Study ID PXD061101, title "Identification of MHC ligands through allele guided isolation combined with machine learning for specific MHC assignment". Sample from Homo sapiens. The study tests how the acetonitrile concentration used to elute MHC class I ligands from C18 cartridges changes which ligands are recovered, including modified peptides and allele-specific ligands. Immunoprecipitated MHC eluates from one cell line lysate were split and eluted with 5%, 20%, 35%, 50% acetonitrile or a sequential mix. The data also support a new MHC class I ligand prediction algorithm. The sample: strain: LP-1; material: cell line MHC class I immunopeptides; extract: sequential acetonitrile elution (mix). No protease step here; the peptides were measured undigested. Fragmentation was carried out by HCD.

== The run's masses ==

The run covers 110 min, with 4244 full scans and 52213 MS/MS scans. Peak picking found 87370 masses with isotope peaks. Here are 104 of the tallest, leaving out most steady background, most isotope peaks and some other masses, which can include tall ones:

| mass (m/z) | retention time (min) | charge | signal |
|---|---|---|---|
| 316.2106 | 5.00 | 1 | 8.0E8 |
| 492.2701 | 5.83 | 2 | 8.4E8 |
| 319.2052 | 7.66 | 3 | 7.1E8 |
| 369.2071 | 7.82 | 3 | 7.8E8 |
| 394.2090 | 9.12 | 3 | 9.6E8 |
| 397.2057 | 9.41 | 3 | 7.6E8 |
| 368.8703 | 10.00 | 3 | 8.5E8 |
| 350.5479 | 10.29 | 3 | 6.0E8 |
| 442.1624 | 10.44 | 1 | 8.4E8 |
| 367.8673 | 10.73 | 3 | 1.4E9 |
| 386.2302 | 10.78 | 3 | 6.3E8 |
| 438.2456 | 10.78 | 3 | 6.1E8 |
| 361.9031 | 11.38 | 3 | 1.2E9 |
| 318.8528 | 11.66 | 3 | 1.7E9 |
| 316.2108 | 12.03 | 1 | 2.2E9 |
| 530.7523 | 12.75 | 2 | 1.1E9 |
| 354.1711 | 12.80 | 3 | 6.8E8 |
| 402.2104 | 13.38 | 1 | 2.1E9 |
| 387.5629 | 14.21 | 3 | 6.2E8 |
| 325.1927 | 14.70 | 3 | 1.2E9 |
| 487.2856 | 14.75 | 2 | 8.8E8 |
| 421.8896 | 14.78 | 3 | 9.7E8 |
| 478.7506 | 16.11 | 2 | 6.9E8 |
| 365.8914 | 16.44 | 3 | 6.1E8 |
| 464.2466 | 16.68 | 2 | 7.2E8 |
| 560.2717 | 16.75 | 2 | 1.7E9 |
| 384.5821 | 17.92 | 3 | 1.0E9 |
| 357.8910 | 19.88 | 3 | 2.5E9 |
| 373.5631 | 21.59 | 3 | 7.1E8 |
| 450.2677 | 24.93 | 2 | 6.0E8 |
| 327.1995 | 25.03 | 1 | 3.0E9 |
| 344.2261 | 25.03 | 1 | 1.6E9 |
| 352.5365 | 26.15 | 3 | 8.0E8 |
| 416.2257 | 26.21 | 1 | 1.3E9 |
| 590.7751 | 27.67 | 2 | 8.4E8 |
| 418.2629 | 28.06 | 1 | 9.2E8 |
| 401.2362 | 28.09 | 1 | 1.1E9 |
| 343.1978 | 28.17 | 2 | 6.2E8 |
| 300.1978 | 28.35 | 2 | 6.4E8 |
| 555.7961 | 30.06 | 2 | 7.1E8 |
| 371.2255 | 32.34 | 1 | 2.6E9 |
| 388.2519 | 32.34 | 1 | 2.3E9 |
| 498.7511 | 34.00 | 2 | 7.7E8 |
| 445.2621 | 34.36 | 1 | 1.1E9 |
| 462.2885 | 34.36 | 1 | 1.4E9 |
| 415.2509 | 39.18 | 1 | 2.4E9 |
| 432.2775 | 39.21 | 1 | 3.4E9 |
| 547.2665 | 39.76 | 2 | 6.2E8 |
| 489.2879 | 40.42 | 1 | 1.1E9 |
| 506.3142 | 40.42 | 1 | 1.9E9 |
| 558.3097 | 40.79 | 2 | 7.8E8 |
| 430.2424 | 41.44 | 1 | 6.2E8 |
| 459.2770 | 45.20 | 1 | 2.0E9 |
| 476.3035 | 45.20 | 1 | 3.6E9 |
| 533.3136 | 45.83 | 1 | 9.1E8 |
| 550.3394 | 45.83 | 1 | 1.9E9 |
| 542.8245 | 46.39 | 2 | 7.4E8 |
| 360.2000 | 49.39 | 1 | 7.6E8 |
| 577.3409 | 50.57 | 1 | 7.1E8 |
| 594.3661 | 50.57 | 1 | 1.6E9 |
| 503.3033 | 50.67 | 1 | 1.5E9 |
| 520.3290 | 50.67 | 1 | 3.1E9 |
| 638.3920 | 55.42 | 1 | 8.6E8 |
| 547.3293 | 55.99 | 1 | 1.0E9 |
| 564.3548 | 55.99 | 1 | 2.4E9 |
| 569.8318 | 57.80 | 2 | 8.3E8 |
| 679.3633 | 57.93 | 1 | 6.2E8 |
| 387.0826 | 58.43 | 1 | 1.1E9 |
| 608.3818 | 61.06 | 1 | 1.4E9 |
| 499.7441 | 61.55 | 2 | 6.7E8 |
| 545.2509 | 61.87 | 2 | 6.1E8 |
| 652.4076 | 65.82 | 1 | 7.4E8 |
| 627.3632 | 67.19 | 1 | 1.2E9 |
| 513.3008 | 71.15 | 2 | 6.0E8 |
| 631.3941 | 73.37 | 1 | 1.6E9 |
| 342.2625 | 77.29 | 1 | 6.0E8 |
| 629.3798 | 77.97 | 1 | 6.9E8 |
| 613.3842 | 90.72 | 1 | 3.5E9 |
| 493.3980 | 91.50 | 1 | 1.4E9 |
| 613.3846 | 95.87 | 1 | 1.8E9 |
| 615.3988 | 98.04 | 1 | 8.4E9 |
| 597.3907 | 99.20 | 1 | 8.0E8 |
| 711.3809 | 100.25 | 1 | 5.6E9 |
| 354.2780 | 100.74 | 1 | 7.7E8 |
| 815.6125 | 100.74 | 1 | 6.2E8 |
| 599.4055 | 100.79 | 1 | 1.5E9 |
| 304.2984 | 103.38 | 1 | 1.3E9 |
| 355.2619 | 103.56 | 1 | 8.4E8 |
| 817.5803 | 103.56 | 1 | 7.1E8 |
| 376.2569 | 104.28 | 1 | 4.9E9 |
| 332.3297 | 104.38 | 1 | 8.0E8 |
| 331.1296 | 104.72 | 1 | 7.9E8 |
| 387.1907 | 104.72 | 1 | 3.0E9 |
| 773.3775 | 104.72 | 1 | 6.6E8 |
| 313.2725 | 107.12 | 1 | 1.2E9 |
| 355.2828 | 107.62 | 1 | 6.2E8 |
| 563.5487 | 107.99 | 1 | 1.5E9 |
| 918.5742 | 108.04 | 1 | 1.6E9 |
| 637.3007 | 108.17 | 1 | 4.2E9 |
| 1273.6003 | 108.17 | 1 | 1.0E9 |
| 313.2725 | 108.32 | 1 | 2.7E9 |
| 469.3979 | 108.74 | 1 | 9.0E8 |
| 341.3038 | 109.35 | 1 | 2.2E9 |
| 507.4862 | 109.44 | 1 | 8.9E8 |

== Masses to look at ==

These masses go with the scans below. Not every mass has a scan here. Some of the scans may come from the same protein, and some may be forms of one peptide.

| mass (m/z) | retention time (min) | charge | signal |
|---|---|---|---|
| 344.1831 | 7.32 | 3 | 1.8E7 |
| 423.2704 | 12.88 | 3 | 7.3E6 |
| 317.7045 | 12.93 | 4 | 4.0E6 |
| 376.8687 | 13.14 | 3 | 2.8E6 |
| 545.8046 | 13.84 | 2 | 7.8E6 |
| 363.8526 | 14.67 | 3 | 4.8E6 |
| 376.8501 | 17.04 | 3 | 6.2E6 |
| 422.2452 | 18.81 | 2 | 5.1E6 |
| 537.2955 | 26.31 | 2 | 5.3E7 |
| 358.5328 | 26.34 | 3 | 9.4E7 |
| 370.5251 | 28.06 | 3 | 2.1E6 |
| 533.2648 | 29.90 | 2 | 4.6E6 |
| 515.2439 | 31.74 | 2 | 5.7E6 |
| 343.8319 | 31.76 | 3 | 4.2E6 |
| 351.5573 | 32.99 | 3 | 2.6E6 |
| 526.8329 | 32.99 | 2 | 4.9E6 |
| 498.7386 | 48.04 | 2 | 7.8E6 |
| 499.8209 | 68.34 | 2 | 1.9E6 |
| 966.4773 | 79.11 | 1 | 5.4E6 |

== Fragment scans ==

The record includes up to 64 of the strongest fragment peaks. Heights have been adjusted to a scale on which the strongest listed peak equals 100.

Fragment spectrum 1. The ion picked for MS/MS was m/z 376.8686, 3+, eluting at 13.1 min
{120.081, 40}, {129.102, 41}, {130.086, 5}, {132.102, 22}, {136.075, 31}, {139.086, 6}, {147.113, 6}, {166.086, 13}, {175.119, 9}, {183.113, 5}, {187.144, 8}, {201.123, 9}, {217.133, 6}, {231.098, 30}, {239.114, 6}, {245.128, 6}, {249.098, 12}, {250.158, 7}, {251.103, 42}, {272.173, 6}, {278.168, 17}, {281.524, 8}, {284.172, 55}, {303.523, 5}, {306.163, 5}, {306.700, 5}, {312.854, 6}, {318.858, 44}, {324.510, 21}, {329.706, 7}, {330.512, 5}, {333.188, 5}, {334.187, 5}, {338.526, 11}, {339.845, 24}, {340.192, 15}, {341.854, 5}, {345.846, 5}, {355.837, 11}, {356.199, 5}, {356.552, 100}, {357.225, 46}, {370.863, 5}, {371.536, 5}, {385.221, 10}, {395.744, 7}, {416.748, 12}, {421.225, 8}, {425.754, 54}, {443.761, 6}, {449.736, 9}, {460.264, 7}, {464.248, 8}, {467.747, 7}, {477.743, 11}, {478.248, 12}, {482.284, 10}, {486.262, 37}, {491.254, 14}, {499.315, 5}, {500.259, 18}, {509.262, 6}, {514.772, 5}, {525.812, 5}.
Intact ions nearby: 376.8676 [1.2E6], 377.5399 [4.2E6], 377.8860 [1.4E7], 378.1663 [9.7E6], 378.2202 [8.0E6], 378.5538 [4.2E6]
Candidate: DYHTLPRAR [99%]
Protein: Probable phospholipid-transporting ATPase IIB (ATP9B, O43861)
Fragment ions: {"y1": 175.119, "y4 2+": 250.158, "y5 2+": 306.700, "y6 2+": 357.225, "y7 2+": 425.754, "y7 3+": 284.172, "y8 3+": 338.526, "b8 2+": 477.743, "y4-NH3": 482.284, "y7-H2O 2+": 416.748, "a2": 251.103, "precursor-H2O 3+": 370.863, "Y immonium": 136.075, "b8 2+ M+1": 478.248}

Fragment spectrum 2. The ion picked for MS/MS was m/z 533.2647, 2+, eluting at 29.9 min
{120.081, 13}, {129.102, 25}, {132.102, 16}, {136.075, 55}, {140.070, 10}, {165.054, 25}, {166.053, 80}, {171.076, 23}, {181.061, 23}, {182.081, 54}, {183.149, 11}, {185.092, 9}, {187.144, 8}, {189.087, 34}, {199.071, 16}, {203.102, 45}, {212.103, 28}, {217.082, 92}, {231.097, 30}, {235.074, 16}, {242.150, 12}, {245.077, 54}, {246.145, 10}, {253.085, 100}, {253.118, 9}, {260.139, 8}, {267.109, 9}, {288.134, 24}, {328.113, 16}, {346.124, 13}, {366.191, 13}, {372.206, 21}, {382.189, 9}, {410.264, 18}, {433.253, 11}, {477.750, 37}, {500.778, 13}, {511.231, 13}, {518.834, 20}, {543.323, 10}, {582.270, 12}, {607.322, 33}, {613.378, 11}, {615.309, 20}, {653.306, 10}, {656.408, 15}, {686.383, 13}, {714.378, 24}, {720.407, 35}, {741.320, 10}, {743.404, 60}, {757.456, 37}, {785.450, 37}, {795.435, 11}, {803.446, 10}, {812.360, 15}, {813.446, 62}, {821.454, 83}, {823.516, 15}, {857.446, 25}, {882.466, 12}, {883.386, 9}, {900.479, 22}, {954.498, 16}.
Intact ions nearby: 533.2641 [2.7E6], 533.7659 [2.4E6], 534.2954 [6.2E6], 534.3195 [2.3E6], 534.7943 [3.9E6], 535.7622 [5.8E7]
Candidate: DETIRVVSM[+15.9949] [99%]
Protein: LIM domain-containing protein 1 (LIMD1, Q9UGP4)
Fragment ions: {"y1": 166.053, "y2": 253.085, "y5": 607.322, "y6": 720.407, "y7": 821.454, "b2": 245.077, "b3": 346.124, "b5": 615.309, "b6": 714.378, "b7": 813.446, "b8": 900.479, "y2-CH4SO": 189.087, "y2-H2O": 235.074, "y5-CH4SO": 543.323, "y6-CH4SO": 656.408, "y7-CH4SO": 757.456, "y7-H2O": 803.446, "b3-H2O": 328.113, "b7-H2O": 795.435, "b8-H2O": 882.466, "a2": 217.082, "a6": 686.383, "a7": 785.450, "int ET-CO": 203.102, "int ET": 231.097}

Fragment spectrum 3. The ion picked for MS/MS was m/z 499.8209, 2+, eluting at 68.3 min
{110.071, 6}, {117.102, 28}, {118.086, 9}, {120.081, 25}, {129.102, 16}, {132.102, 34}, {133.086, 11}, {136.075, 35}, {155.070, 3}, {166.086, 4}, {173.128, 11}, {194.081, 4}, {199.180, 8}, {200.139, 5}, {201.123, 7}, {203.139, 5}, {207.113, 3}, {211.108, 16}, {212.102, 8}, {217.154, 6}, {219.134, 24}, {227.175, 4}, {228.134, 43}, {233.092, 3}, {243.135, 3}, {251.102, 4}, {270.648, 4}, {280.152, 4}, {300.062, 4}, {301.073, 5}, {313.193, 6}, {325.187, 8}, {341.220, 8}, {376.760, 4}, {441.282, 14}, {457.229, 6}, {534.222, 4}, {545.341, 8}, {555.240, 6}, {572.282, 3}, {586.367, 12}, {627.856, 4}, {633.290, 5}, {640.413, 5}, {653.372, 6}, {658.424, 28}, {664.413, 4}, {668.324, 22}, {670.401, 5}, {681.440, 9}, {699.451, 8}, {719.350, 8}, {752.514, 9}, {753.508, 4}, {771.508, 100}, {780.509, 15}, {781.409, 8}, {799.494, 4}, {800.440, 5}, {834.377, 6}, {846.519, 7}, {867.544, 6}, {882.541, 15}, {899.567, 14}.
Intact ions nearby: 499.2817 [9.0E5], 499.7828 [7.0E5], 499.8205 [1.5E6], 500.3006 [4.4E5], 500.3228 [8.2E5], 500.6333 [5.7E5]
Candidate: VQLLRAVSL [99%]
Protein: Lysine-specific demethylase 4B (KDM4B, O94953)
Fragment ions: {"y1": 132.102, "y2": 219.134, "y5": 545.341, "y6": 658.424, "y7": 771.508, "y8": 899.567, "b2": 228.134, "b3": 341.220, "b6": 681.440, "b7": 780.509, "b8": 867.544, "y2-H2O": 201.123, "y6-H2O": 640.413, "y8-NH3": 882.541, "y8-H2O 2+": 441.282, "b2-NH3": 211.108, "b6-NH3": 664.413, "a2": 200.139, "a7": 752.514, "int LL-CO": 199.180, "int LL": 227.175}

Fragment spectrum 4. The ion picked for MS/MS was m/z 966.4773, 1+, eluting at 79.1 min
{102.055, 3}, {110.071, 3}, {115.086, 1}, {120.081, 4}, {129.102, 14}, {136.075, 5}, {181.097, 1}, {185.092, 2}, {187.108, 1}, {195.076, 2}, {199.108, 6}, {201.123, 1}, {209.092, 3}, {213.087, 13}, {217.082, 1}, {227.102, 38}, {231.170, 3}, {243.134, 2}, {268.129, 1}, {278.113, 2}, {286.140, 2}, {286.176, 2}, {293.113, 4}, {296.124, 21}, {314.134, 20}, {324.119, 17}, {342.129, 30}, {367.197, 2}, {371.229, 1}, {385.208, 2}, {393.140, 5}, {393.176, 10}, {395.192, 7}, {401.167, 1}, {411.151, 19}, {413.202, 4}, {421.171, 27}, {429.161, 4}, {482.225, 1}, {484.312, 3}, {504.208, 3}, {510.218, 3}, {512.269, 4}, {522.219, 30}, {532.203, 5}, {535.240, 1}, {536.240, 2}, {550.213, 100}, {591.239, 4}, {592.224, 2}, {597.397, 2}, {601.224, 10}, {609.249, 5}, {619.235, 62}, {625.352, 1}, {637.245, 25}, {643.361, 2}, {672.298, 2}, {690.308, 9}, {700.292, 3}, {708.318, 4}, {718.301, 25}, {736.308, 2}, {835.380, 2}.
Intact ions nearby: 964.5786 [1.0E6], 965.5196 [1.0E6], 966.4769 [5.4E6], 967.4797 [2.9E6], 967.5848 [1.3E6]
Candidate: [-17.0265]-QPDPESVVL [99%]
Protein: SEC23-interacting protein (SEC23IP, Q9Y6Y8)
Fragment ions: {"y2": 231.170, "y6": 643.361, "b2": 209.092, "b3": 324.119, "b4": 421.171, "b5": 550.213, "b6": 637.245, "b7": 736.308, "b8": 835.380, "y6-H2O": 625.352, "b5-H2O": 532.203, "b6-H2O": 619.235, "b7-H2O": 718.301, "a2": 181.097, "a3": 296.124, "a4": 393.176, "a5": 522.219, "a6": 609.249, "a7": 708.318, "int PD-CO": 185.092, "int SV": 187.108, "int PE-CO": 199.108, "int PD": 213.087, "int ES": 217.082, "int PE": 227.102, "int SVV": 286.176, "int PES": 314.134, "int DPE": 342.129, "int PESV": 413.202, "int DPES": 429.161, "int PESVV": 512.269, "E immonium": 102.055}

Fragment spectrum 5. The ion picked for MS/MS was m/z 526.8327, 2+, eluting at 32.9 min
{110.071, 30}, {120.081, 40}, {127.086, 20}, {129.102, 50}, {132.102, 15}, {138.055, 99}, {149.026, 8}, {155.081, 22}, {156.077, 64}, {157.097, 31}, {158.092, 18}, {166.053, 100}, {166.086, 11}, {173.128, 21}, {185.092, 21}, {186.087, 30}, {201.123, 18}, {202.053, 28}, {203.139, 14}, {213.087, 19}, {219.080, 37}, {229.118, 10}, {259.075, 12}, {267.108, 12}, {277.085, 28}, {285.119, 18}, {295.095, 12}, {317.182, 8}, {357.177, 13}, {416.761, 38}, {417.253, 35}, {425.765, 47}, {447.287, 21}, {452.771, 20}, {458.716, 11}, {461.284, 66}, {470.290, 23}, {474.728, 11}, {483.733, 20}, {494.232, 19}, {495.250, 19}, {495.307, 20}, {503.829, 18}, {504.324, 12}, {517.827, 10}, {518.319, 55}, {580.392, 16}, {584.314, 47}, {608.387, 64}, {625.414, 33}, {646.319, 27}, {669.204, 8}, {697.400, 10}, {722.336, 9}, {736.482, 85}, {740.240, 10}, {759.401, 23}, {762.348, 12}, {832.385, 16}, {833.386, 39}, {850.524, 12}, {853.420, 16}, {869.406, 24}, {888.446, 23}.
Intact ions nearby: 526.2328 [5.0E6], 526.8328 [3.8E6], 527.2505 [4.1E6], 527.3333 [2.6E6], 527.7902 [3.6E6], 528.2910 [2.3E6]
Candidate: RPQLLKNAL [99%]
Protein: Heterochromatin protein 1-binding protein 3 (HP1BP3, Q5SSJ5)
Fragment ions: {"y1": 132.102, "y2": 203.139, "y3": 317.182, "b4": 495.307, "b5": 608.387, "b6": 736.482, "b7": 850.524, "b7 2+": 425.765, "b8 2+": 461.284, "b7-H2O 2+": 416.761, "b7-NH3 2+": 417.253, "b8-NH3 2+": 452.771, "a5": 580.392, "precursor-H2O 2+": 517.827, "precursor-NH3 2+": 518.319}

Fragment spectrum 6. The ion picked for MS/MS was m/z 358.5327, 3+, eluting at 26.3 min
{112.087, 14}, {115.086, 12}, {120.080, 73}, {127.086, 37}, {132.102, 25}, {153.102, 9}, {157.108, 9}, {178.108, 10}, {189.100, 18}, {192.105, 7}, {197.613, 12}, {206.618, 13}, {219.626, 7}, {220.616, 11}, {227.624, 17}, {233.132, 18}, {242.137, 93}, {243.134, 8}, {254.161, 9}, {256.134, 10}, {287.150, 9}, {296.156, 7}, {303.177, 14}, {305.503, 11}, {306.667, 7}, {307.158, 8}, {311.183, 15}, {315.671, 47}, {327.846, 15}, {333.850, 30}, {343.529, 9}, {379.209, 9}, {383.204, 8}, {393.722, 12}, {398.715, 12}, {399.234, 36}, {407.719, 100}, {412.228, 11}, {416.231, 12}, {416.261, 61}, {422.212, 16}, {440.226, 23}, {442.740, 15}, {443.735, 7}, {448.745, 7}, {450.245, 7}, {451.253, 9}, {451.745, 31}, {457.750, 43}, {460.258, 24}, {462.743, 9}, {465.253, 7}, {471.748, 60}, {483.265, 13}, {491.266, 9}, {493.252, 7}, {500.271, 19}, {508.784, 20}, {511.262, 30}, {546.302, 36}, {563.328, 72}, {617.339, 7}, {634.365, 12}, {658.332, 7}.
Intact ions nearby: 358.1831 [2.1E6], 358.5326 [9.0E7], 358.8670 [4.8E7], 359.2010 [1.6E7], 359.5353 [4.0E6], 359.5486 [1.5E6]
Candidate: GPREAFRQL [99%]
Protein: SCAN domain-containing protein 1 (SCAND1, P57086)
Fragment ions: {"y1": 132.102, "y3": 416.261, "y4": 563.328, "y5": 634.365, "y7 2+": 460.258, "y8 2+": 508.784, "b3": 311.183, "b4": 440.226, "b4 2+": 220.616, "b5": 511.262, "b5 2+": 256.134, "b6": 658.332, "b7 2+": 407.719, "b8 2+": 471.748, "y2-NH3": 243.134, "y3-NH3": 399.234, "y4-NH3": 546.302, "y5-NH3": 617.339, "y7-H2O 2+": 451.253, "y7-NH3 2+": 451.745, "y8-NH3 2+": 500.271, "b4-H2O": 422.212, "b5-H2O": 493.252, "b7-H2O 2+": 398.715, "b8-H2O 2+": 462.743, "a2": 127.086, "a4": 412.228, "a5": 483.265, "int PR": 254.161, "int PRE": 383.204, "R-NH3 immonium": 112.087, "F immonium": 120.080}

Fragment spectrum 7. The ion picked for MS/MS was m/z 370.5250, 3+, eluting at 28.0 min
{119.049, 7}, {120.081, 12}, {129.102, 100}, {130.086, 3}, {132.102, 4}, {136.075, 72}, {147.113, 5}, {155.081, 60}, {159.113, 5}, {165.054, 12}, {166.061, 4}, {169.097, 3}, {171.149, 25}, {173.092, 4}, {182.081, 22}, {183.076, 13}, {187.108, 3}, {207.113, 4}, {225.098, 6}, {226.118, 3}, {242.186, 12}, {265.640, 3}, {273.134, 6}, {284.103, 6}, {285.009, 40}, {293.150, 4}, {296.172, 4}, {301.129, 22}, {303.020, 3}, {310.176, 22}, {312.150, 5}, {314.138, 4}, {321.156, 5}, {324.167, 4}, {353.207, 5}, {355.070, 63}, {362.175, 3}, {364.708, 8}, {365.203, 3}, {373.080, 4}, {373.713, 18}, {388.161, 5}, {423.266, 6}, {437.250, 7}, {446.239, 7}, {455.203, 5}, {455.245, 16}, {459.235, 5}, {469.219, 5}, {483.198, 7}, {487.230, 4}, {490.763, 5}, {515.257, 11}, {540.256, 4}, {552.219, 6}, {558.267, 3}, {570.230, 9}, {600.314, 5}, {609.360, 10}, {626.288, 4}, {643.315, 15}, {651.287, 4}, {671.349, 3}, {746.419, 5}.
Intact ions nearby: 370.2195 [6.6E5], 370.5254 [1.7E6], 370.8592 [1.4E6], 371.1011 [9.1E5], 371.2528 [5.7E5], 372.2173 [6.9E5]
Candidate: EAYHSVIKY [99%]
Protein: Trafficking protein particle complex subunit 12 (TRAPPC12, Q8WVT3)
Fragment ions: {"y1": 182.081, "y2": 310.176, "y5": 609.360, "y6": 746.419, "y6 2+": 373.713, "y7 2+": 455.245, "y8 2+": 490.763, "y2-NH3": 293.150, "y6-H2O 2+": 364.708, "y6-NH3 2+": 365.203, "y7-H2O 2+": 446.239, "b2-H2O": 183.076, "b4-H2O": 483.198, "b5-H2O": 570.230, "a2": 173.092, "int HSV": 324.167, "int YHS": 388.161, "int HSVI": 437.250, "int YHSV": 487.230, "Y immonium": 136.075}

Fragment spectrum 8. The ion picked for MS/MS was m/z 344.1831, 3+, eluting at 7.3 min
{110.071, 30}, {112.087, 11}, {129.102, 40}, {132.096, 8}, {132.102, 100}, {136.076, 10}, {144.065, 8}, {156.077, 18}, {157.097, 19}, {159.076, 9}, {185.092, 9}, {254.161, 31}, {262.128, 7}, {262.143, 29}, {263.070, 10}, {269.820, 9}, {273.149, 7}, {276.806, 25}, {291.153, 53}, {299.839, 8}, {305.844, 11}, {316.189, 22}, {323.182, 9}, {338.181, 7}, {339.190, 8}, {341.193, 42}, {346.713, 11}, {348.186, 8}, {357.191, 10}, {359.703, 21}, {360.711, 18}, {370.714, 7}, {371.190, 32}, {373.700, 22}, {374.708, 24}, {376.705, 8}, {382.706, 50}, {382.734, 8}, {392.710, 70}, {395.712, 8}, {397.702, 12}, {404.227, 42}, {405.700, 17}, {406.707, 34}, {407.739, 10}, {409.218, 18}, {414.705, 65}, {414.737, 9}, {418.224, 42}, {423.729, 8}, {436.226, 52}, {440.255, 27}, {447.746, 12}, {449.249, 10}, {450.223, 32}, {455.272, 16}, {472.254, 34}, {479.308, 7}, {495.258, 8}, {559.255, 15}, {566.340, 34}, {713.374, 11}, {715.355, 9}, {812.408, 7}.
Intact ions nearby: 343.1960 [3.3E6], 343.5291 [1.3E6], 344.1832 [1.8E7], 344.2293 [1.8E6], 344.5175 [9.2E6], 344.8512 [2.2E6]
Candidate: SPRPKM[+15.9949]DAI [99%]
Protein: Heterochromatin protein 1-binding protein 3 (HP1BP3, Q5SSJ5)
Fragment ions: {"y1": 132.102, "y7 2+": 423.729, "y8 2+": 472.254, "b2": 185.092, "b3": 341.193, "b5": 566.340, "b6": 713.374, "b6 2+": 357.191, "b7 2+": 414.705, "b8 2+": 450.223, "y8-CH4SO 2+": 440.255, "b3-H2O": 323.182, "b6-H2O 2+": 348.186, "b7-H2O 2+": 405.700, "a2": 157.097, "precursor-H2O 3+": 338.181, "int PRPK": 479.308, "int PKM[+15.9949]DA": 559.255, "R-NH3 immonium": 112.087}

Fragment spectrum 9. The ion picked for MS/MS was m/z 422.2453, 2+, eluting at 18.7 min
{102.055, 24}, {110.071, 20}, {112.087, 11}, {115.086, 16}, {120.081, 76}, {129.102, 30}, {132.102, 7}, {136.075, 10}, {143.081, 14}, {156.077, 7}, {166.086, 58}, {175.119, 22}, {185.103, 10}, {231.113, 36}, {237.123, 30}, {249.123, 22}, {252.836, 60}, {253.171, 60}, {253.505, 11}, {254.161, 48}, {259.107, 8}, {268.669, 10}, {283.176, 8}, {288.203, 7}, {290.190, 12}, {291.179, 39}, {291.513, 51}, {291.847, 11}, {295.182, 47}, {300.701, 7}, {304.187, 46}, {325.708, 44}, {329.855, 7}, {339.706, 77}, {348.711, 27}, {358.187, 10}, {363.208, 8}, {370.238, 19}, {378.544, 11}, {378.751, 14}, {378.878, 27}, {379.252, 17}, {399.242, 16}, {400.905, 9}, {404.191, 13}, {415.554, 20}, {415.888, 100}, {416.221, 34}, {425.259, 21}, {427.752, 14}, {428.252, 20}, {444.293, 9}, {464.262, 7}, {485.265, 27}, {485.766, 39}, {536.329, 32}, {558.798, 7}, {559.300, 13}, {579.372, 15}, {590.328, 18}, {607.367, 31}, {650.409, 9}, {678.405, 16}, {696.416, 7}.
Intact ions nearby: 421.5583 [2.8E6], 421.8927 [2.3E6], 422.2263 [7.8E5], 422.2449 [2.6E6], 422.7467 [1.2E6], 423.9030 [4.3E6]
Candidate: PRPGKAAF [95%]
Protein: Lysine-specific demethylase 4B (KDM4B, O94953)
Fragment ions: {"y1": 166.086, "y2": 237.123, "y6": 590.328, "b2": 254.161, "b5": 536.329, "b5 2+": 268.669, "b6": 607.367, "b6 2+": 304.187, "b7": 678.405, "b7 2+": 339.706, "b6-H2O 2+": 295.182, "a6": 579.372, "a7": 650.409, "int PGK": 283.176, "R-NH3 immonium": 112.087, "F immonium": 120.081}

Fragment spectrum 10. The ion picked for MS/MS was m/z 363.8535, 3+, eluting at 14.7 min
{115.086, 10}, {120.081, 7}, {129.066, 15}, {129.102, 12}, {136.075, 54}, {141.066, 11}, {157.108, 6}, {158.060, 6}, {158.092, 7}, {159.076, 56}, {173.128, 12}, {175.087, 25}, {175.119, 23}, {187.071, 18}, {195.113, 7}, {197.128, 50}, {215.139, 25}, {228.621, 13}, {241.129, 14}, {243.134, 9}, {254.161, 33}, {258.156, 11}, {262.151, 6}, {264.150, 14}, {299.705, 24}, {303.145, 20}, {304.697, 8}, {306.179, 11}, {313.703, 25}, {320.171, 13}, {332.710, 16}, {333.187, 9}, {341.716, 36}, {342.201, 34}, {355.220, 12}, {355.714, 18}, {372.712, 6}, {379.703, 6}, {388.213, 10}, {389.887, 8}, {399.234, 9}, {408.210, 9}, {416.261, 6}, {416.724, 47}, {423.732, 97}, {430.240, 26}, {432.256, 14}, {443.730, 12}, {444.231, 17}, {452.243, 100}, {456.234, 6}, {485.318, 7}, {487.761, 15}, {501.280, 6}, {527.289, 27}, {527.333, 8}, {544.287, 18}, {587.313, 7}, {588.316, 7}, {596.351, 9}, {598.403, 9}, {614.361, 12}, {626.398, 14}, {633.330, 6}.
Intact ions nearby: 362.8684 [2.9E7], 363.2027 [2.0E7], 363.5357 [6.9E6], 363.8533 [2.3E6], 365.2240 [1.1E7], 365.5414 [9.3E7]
Candidate: DAAGPREAFR [95%]
Protein: SCAN domain-containing protein 1 (SCAND1, P57086)
Fragment ions: {"y1": 175.119, "y6 2+": 388.213, "y7 2+": 416.724, "y8 2+": 452.243, "y9 2+": 487.761, "b2": 187.071, "y1-H2O": 157.108, "y1-NH3": 158.092, "y6-NH3 2+": 379.703, "y7-NH3 2+": 408.210, "y8-NH3 2+": 443.730, "a2": 159.076, "F immonium": 120.081}

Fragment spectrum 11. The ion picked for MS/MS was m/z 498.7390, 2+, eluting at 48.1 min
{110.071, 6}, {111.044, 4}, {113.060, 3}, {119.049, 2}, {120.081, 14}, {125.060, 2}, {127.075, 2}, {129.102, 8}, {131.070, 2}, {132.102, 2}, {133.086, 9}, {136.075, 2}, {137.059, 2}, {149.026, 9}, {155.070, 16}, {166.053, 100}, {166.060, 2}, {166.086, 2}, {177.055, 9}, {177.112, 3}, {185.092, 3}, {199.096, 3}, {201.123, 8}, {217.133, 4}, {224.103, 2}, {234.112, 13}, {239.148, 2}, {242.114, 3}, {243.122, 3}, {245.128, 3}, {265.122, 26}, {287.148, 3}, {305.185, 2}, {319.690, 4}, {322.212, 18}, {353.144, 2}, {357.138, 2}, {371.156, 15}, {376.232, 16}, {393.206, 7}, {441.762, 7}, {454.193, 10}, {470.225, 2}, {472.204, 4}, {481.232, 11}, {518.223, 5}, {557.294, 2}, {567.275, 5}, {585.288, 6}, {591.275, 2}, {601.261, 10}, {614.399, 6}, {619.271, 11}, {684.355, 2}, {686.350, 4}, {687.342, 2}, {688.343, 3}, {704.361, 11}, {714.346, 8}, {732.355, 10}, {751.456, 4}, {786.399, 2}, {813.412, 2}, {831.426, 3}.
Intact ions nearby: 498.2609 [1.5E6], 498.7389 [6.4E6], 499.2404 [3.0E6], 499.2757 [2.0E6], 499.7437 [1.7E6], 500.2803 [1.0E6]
Candidate: FPSGETIVM[+15.9949] [99%]
Protein: SEC23-interacting protein (SEC23IP, Q9Y6Y8)
Fragment ions: {"y1": 166.053, "y2": 265.122, "b2": 245.128, "b5": 518.223, "b6": 619.271, "b7": 732.355, "b8": 831.426, "y2-CH4SO": 201.123, "b6-H2O": 601.261, "b7-H2O": 714.346, "b8-H2O": 813.412, "a2": 217.133, "a6": 591.275, "a7": 704.361, "int PS": 185.092, "int PSG-H2O": 224.103, "int PSG": 242.114, "int PSGE": 371.156, "int PSGET": 472.204, "int PSGETI": 585.288, "F immonium": 120.081}

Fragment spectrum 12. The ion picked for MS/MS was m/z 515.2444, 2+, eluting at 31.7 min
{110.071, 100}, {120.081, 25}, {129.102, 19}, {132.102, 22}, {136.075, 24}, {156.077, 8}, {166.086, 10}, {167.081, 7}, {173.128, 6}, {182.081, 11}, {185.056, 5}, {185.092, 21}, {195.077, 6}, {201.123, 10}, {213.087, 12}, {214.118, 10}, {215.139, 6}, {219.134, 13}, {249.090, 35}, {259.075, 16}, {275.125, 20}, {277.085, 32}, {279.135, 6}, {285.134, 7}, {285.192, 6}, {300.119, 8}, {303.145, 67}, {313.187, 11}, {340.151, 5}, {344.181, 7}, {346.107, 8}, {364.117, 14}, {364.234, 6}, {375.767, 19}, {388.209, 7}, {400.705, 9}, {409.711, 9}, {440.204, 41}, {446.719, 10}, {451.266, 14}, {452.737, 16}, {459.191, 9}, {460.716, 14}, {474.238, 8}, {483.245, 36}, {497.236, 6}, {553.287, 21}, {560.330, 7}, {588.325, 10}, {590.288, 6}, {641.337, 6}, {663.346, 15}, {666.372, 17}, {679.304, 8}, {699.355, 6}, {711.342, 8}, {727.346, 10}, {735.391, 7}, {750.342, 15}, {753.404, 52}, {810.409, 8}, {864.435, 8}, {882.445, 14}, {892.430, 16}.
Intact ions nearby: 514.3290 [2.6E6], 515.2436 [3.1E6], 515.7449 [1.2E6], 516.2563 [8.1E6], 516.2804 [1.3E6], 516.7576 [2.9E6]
Candidate: M[+15.9949]ESLIHHF [99%]
Protein: NADH dehydrogenase [ubiquinone] iron-sulfur protein 2, mitochondrial (NDUFS2, O75306)
Fragment ions: {"y1": 166.086, "y2": 303.145, "y3": 440.204, "y4": 553.287, "y5": 666.372, "y6": 753.404, "y7": 882.445, "b2": 277.085, "b3": 364.117, "b5": 590.288, "b6": 727.346, "y2-H2O": 285.134, "y6-H2O": 735.391, "y7-H2O": 864.435, "b2-CH4SO": 213.087, "b2-H2O": 259.075, "b3-CH4SO": 300.119, "b3-H2O": 346.107, "b4-H2O": 459.191, "b6-CH4SO": 663.346, "a2": 249.090, "precursor-CH4SO 2+": 483.245, "int SL-CO": 173.128, "int SL": 201.123, "int HH": 275.125, "int LIH": 364.234, "int IHH": 388.209, "int SLIH": 451.266, "H immonium": 110.071, "F immonium": 120.081}

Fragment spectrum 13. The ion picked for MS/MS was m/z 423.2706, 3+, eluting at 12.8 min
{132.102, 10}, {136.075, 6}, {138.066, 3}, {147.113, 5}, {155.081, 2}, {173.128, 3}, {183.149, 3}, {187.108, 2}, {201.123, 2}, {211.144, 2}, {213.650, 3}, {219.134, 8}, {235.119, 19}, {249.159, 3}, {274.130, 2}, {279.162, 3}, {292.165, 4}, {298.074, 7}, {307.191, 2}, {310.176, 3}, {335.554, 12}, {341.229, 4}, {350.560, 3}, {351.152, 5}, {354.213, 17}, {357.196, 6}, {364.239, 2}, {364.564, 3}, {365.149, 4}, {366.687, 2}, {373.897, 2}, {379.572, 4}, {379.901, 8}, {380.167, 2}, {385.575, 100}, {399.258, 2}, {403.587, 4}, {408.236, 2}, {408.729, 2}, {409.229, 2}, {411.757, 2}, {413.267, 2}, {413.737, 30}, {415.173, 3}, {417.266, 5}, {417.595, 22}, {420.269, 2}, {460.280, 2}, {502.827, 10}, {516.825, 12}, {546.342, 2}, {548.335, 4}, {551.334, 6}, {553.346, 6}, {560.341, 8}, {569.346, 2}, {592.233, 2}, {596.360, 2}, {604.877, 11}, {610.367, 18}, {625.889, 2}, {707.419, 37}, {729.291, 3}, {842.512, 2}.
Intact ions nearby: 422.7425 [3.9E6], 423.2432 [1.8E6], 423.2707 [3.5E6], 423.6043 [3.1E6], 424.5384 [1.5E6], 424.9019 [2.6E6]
Candidate: RIRKERPISL [90%]
Protein: C-Jun-amino-terminal kinase-interacting protein 4 (SPAG9, O60271)
Fragment ions: {"y1": 132.102, "y2": 219.134, "y7": 842.512, "b3 2+": 213.650, "b6 2+": 420.269, "y2-H2O": 201.123, "b6-NH3 2+": 411.757, "b7-NH3 2+": 460.280, "b8-NH3 2+": 516.825, "b9-NH3 2+": 560.341, "precursor-H2O 3+": 417.266, "precursor-NH3 3+": 417.595}

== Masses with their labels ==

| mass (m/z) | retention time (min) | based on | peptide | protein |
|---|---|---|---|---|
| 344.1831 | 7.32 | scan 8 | SPRPKM[+15.9949]DAI | HP1BP3 |
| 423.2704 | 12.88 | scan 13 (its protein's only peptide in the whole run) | RIRKERPISL | SPAG9 (rests on one peptide) |
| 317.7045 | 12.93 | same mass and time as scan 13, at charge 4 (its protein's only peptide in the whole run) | RIRKERPISL | SPAG9 (rests on one peptide) |
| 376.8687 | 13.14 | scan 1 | DYHTLPRAR | ATP9B |
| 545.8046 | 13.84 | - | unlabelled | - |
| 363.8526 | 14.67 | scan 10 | DAAGPREAFR | SCAND1 |
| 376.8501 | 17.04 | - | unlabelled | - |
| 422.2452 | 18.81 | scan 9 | PRPGKAAF | KDM4B |
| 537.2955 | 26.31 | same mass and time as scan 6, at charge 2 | GPREAFRQL | SCAND1 |
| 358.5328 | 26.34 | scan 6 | GPREAFRQL | SCAND1 |
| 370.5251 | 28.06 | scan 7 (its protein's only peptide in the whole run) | EAYHSVIKY | TRAPPC12 (rests on one peptide) |
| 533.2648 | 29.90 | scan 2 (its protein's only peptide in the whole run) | DETIRVVSM[+15.9949] | LIMD1 (rests on one peptide) |
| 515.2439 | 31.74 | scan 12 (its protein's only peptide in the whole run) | M[+15.9949]ESLIHHF | NDUFS2 (rests on one peptide) |
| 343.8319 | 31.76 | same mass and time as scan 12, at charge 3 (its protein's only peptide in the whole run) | M[+15.9949]ESLIHHF | NDUFS2 (rests on one peptide) |
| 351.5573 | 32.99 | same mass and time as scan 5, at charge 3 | RPQLLKNAL | HP1BP3 |
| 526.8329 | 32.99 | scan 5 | RPQLLKNAL | HP1BP3 |
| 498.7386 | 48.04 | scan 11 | FPSGETIVM[+15.9949] | SEC23IP |
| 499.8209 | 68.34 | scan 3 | VQLLRAVSL | KDM4B |
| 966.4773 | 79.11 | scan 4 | [-17.0265]-QPDPESVVL | SEC23IP |

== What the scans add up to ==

- Scans 3 and 9: 2 peptides of Lysine-specific demethylase 4B (KDM4B, O94953). These scans cover residues 533-540 and 913-921 of its 1096 residues.
- Scans 4 and 11: 2 peptides of SEC23-interacting protein (SEC23IP, Q9Y6Y8). These scans cover residues 304-312 and 385-393 of its 1000 residues.
- Scans 5 and 8: 2 peptides of Heterochromatin protein 1-binding protein 3 (HP1BP3, Q5SSJ5). These scans cover residues 156-164 and 297-305 of its 553 residues.
- Scans 6 and 10: 2 peptides of SCAN domain-containing protein 1 (SCAND1, P57086). These scans cover residues 118-129 of its 179 residues.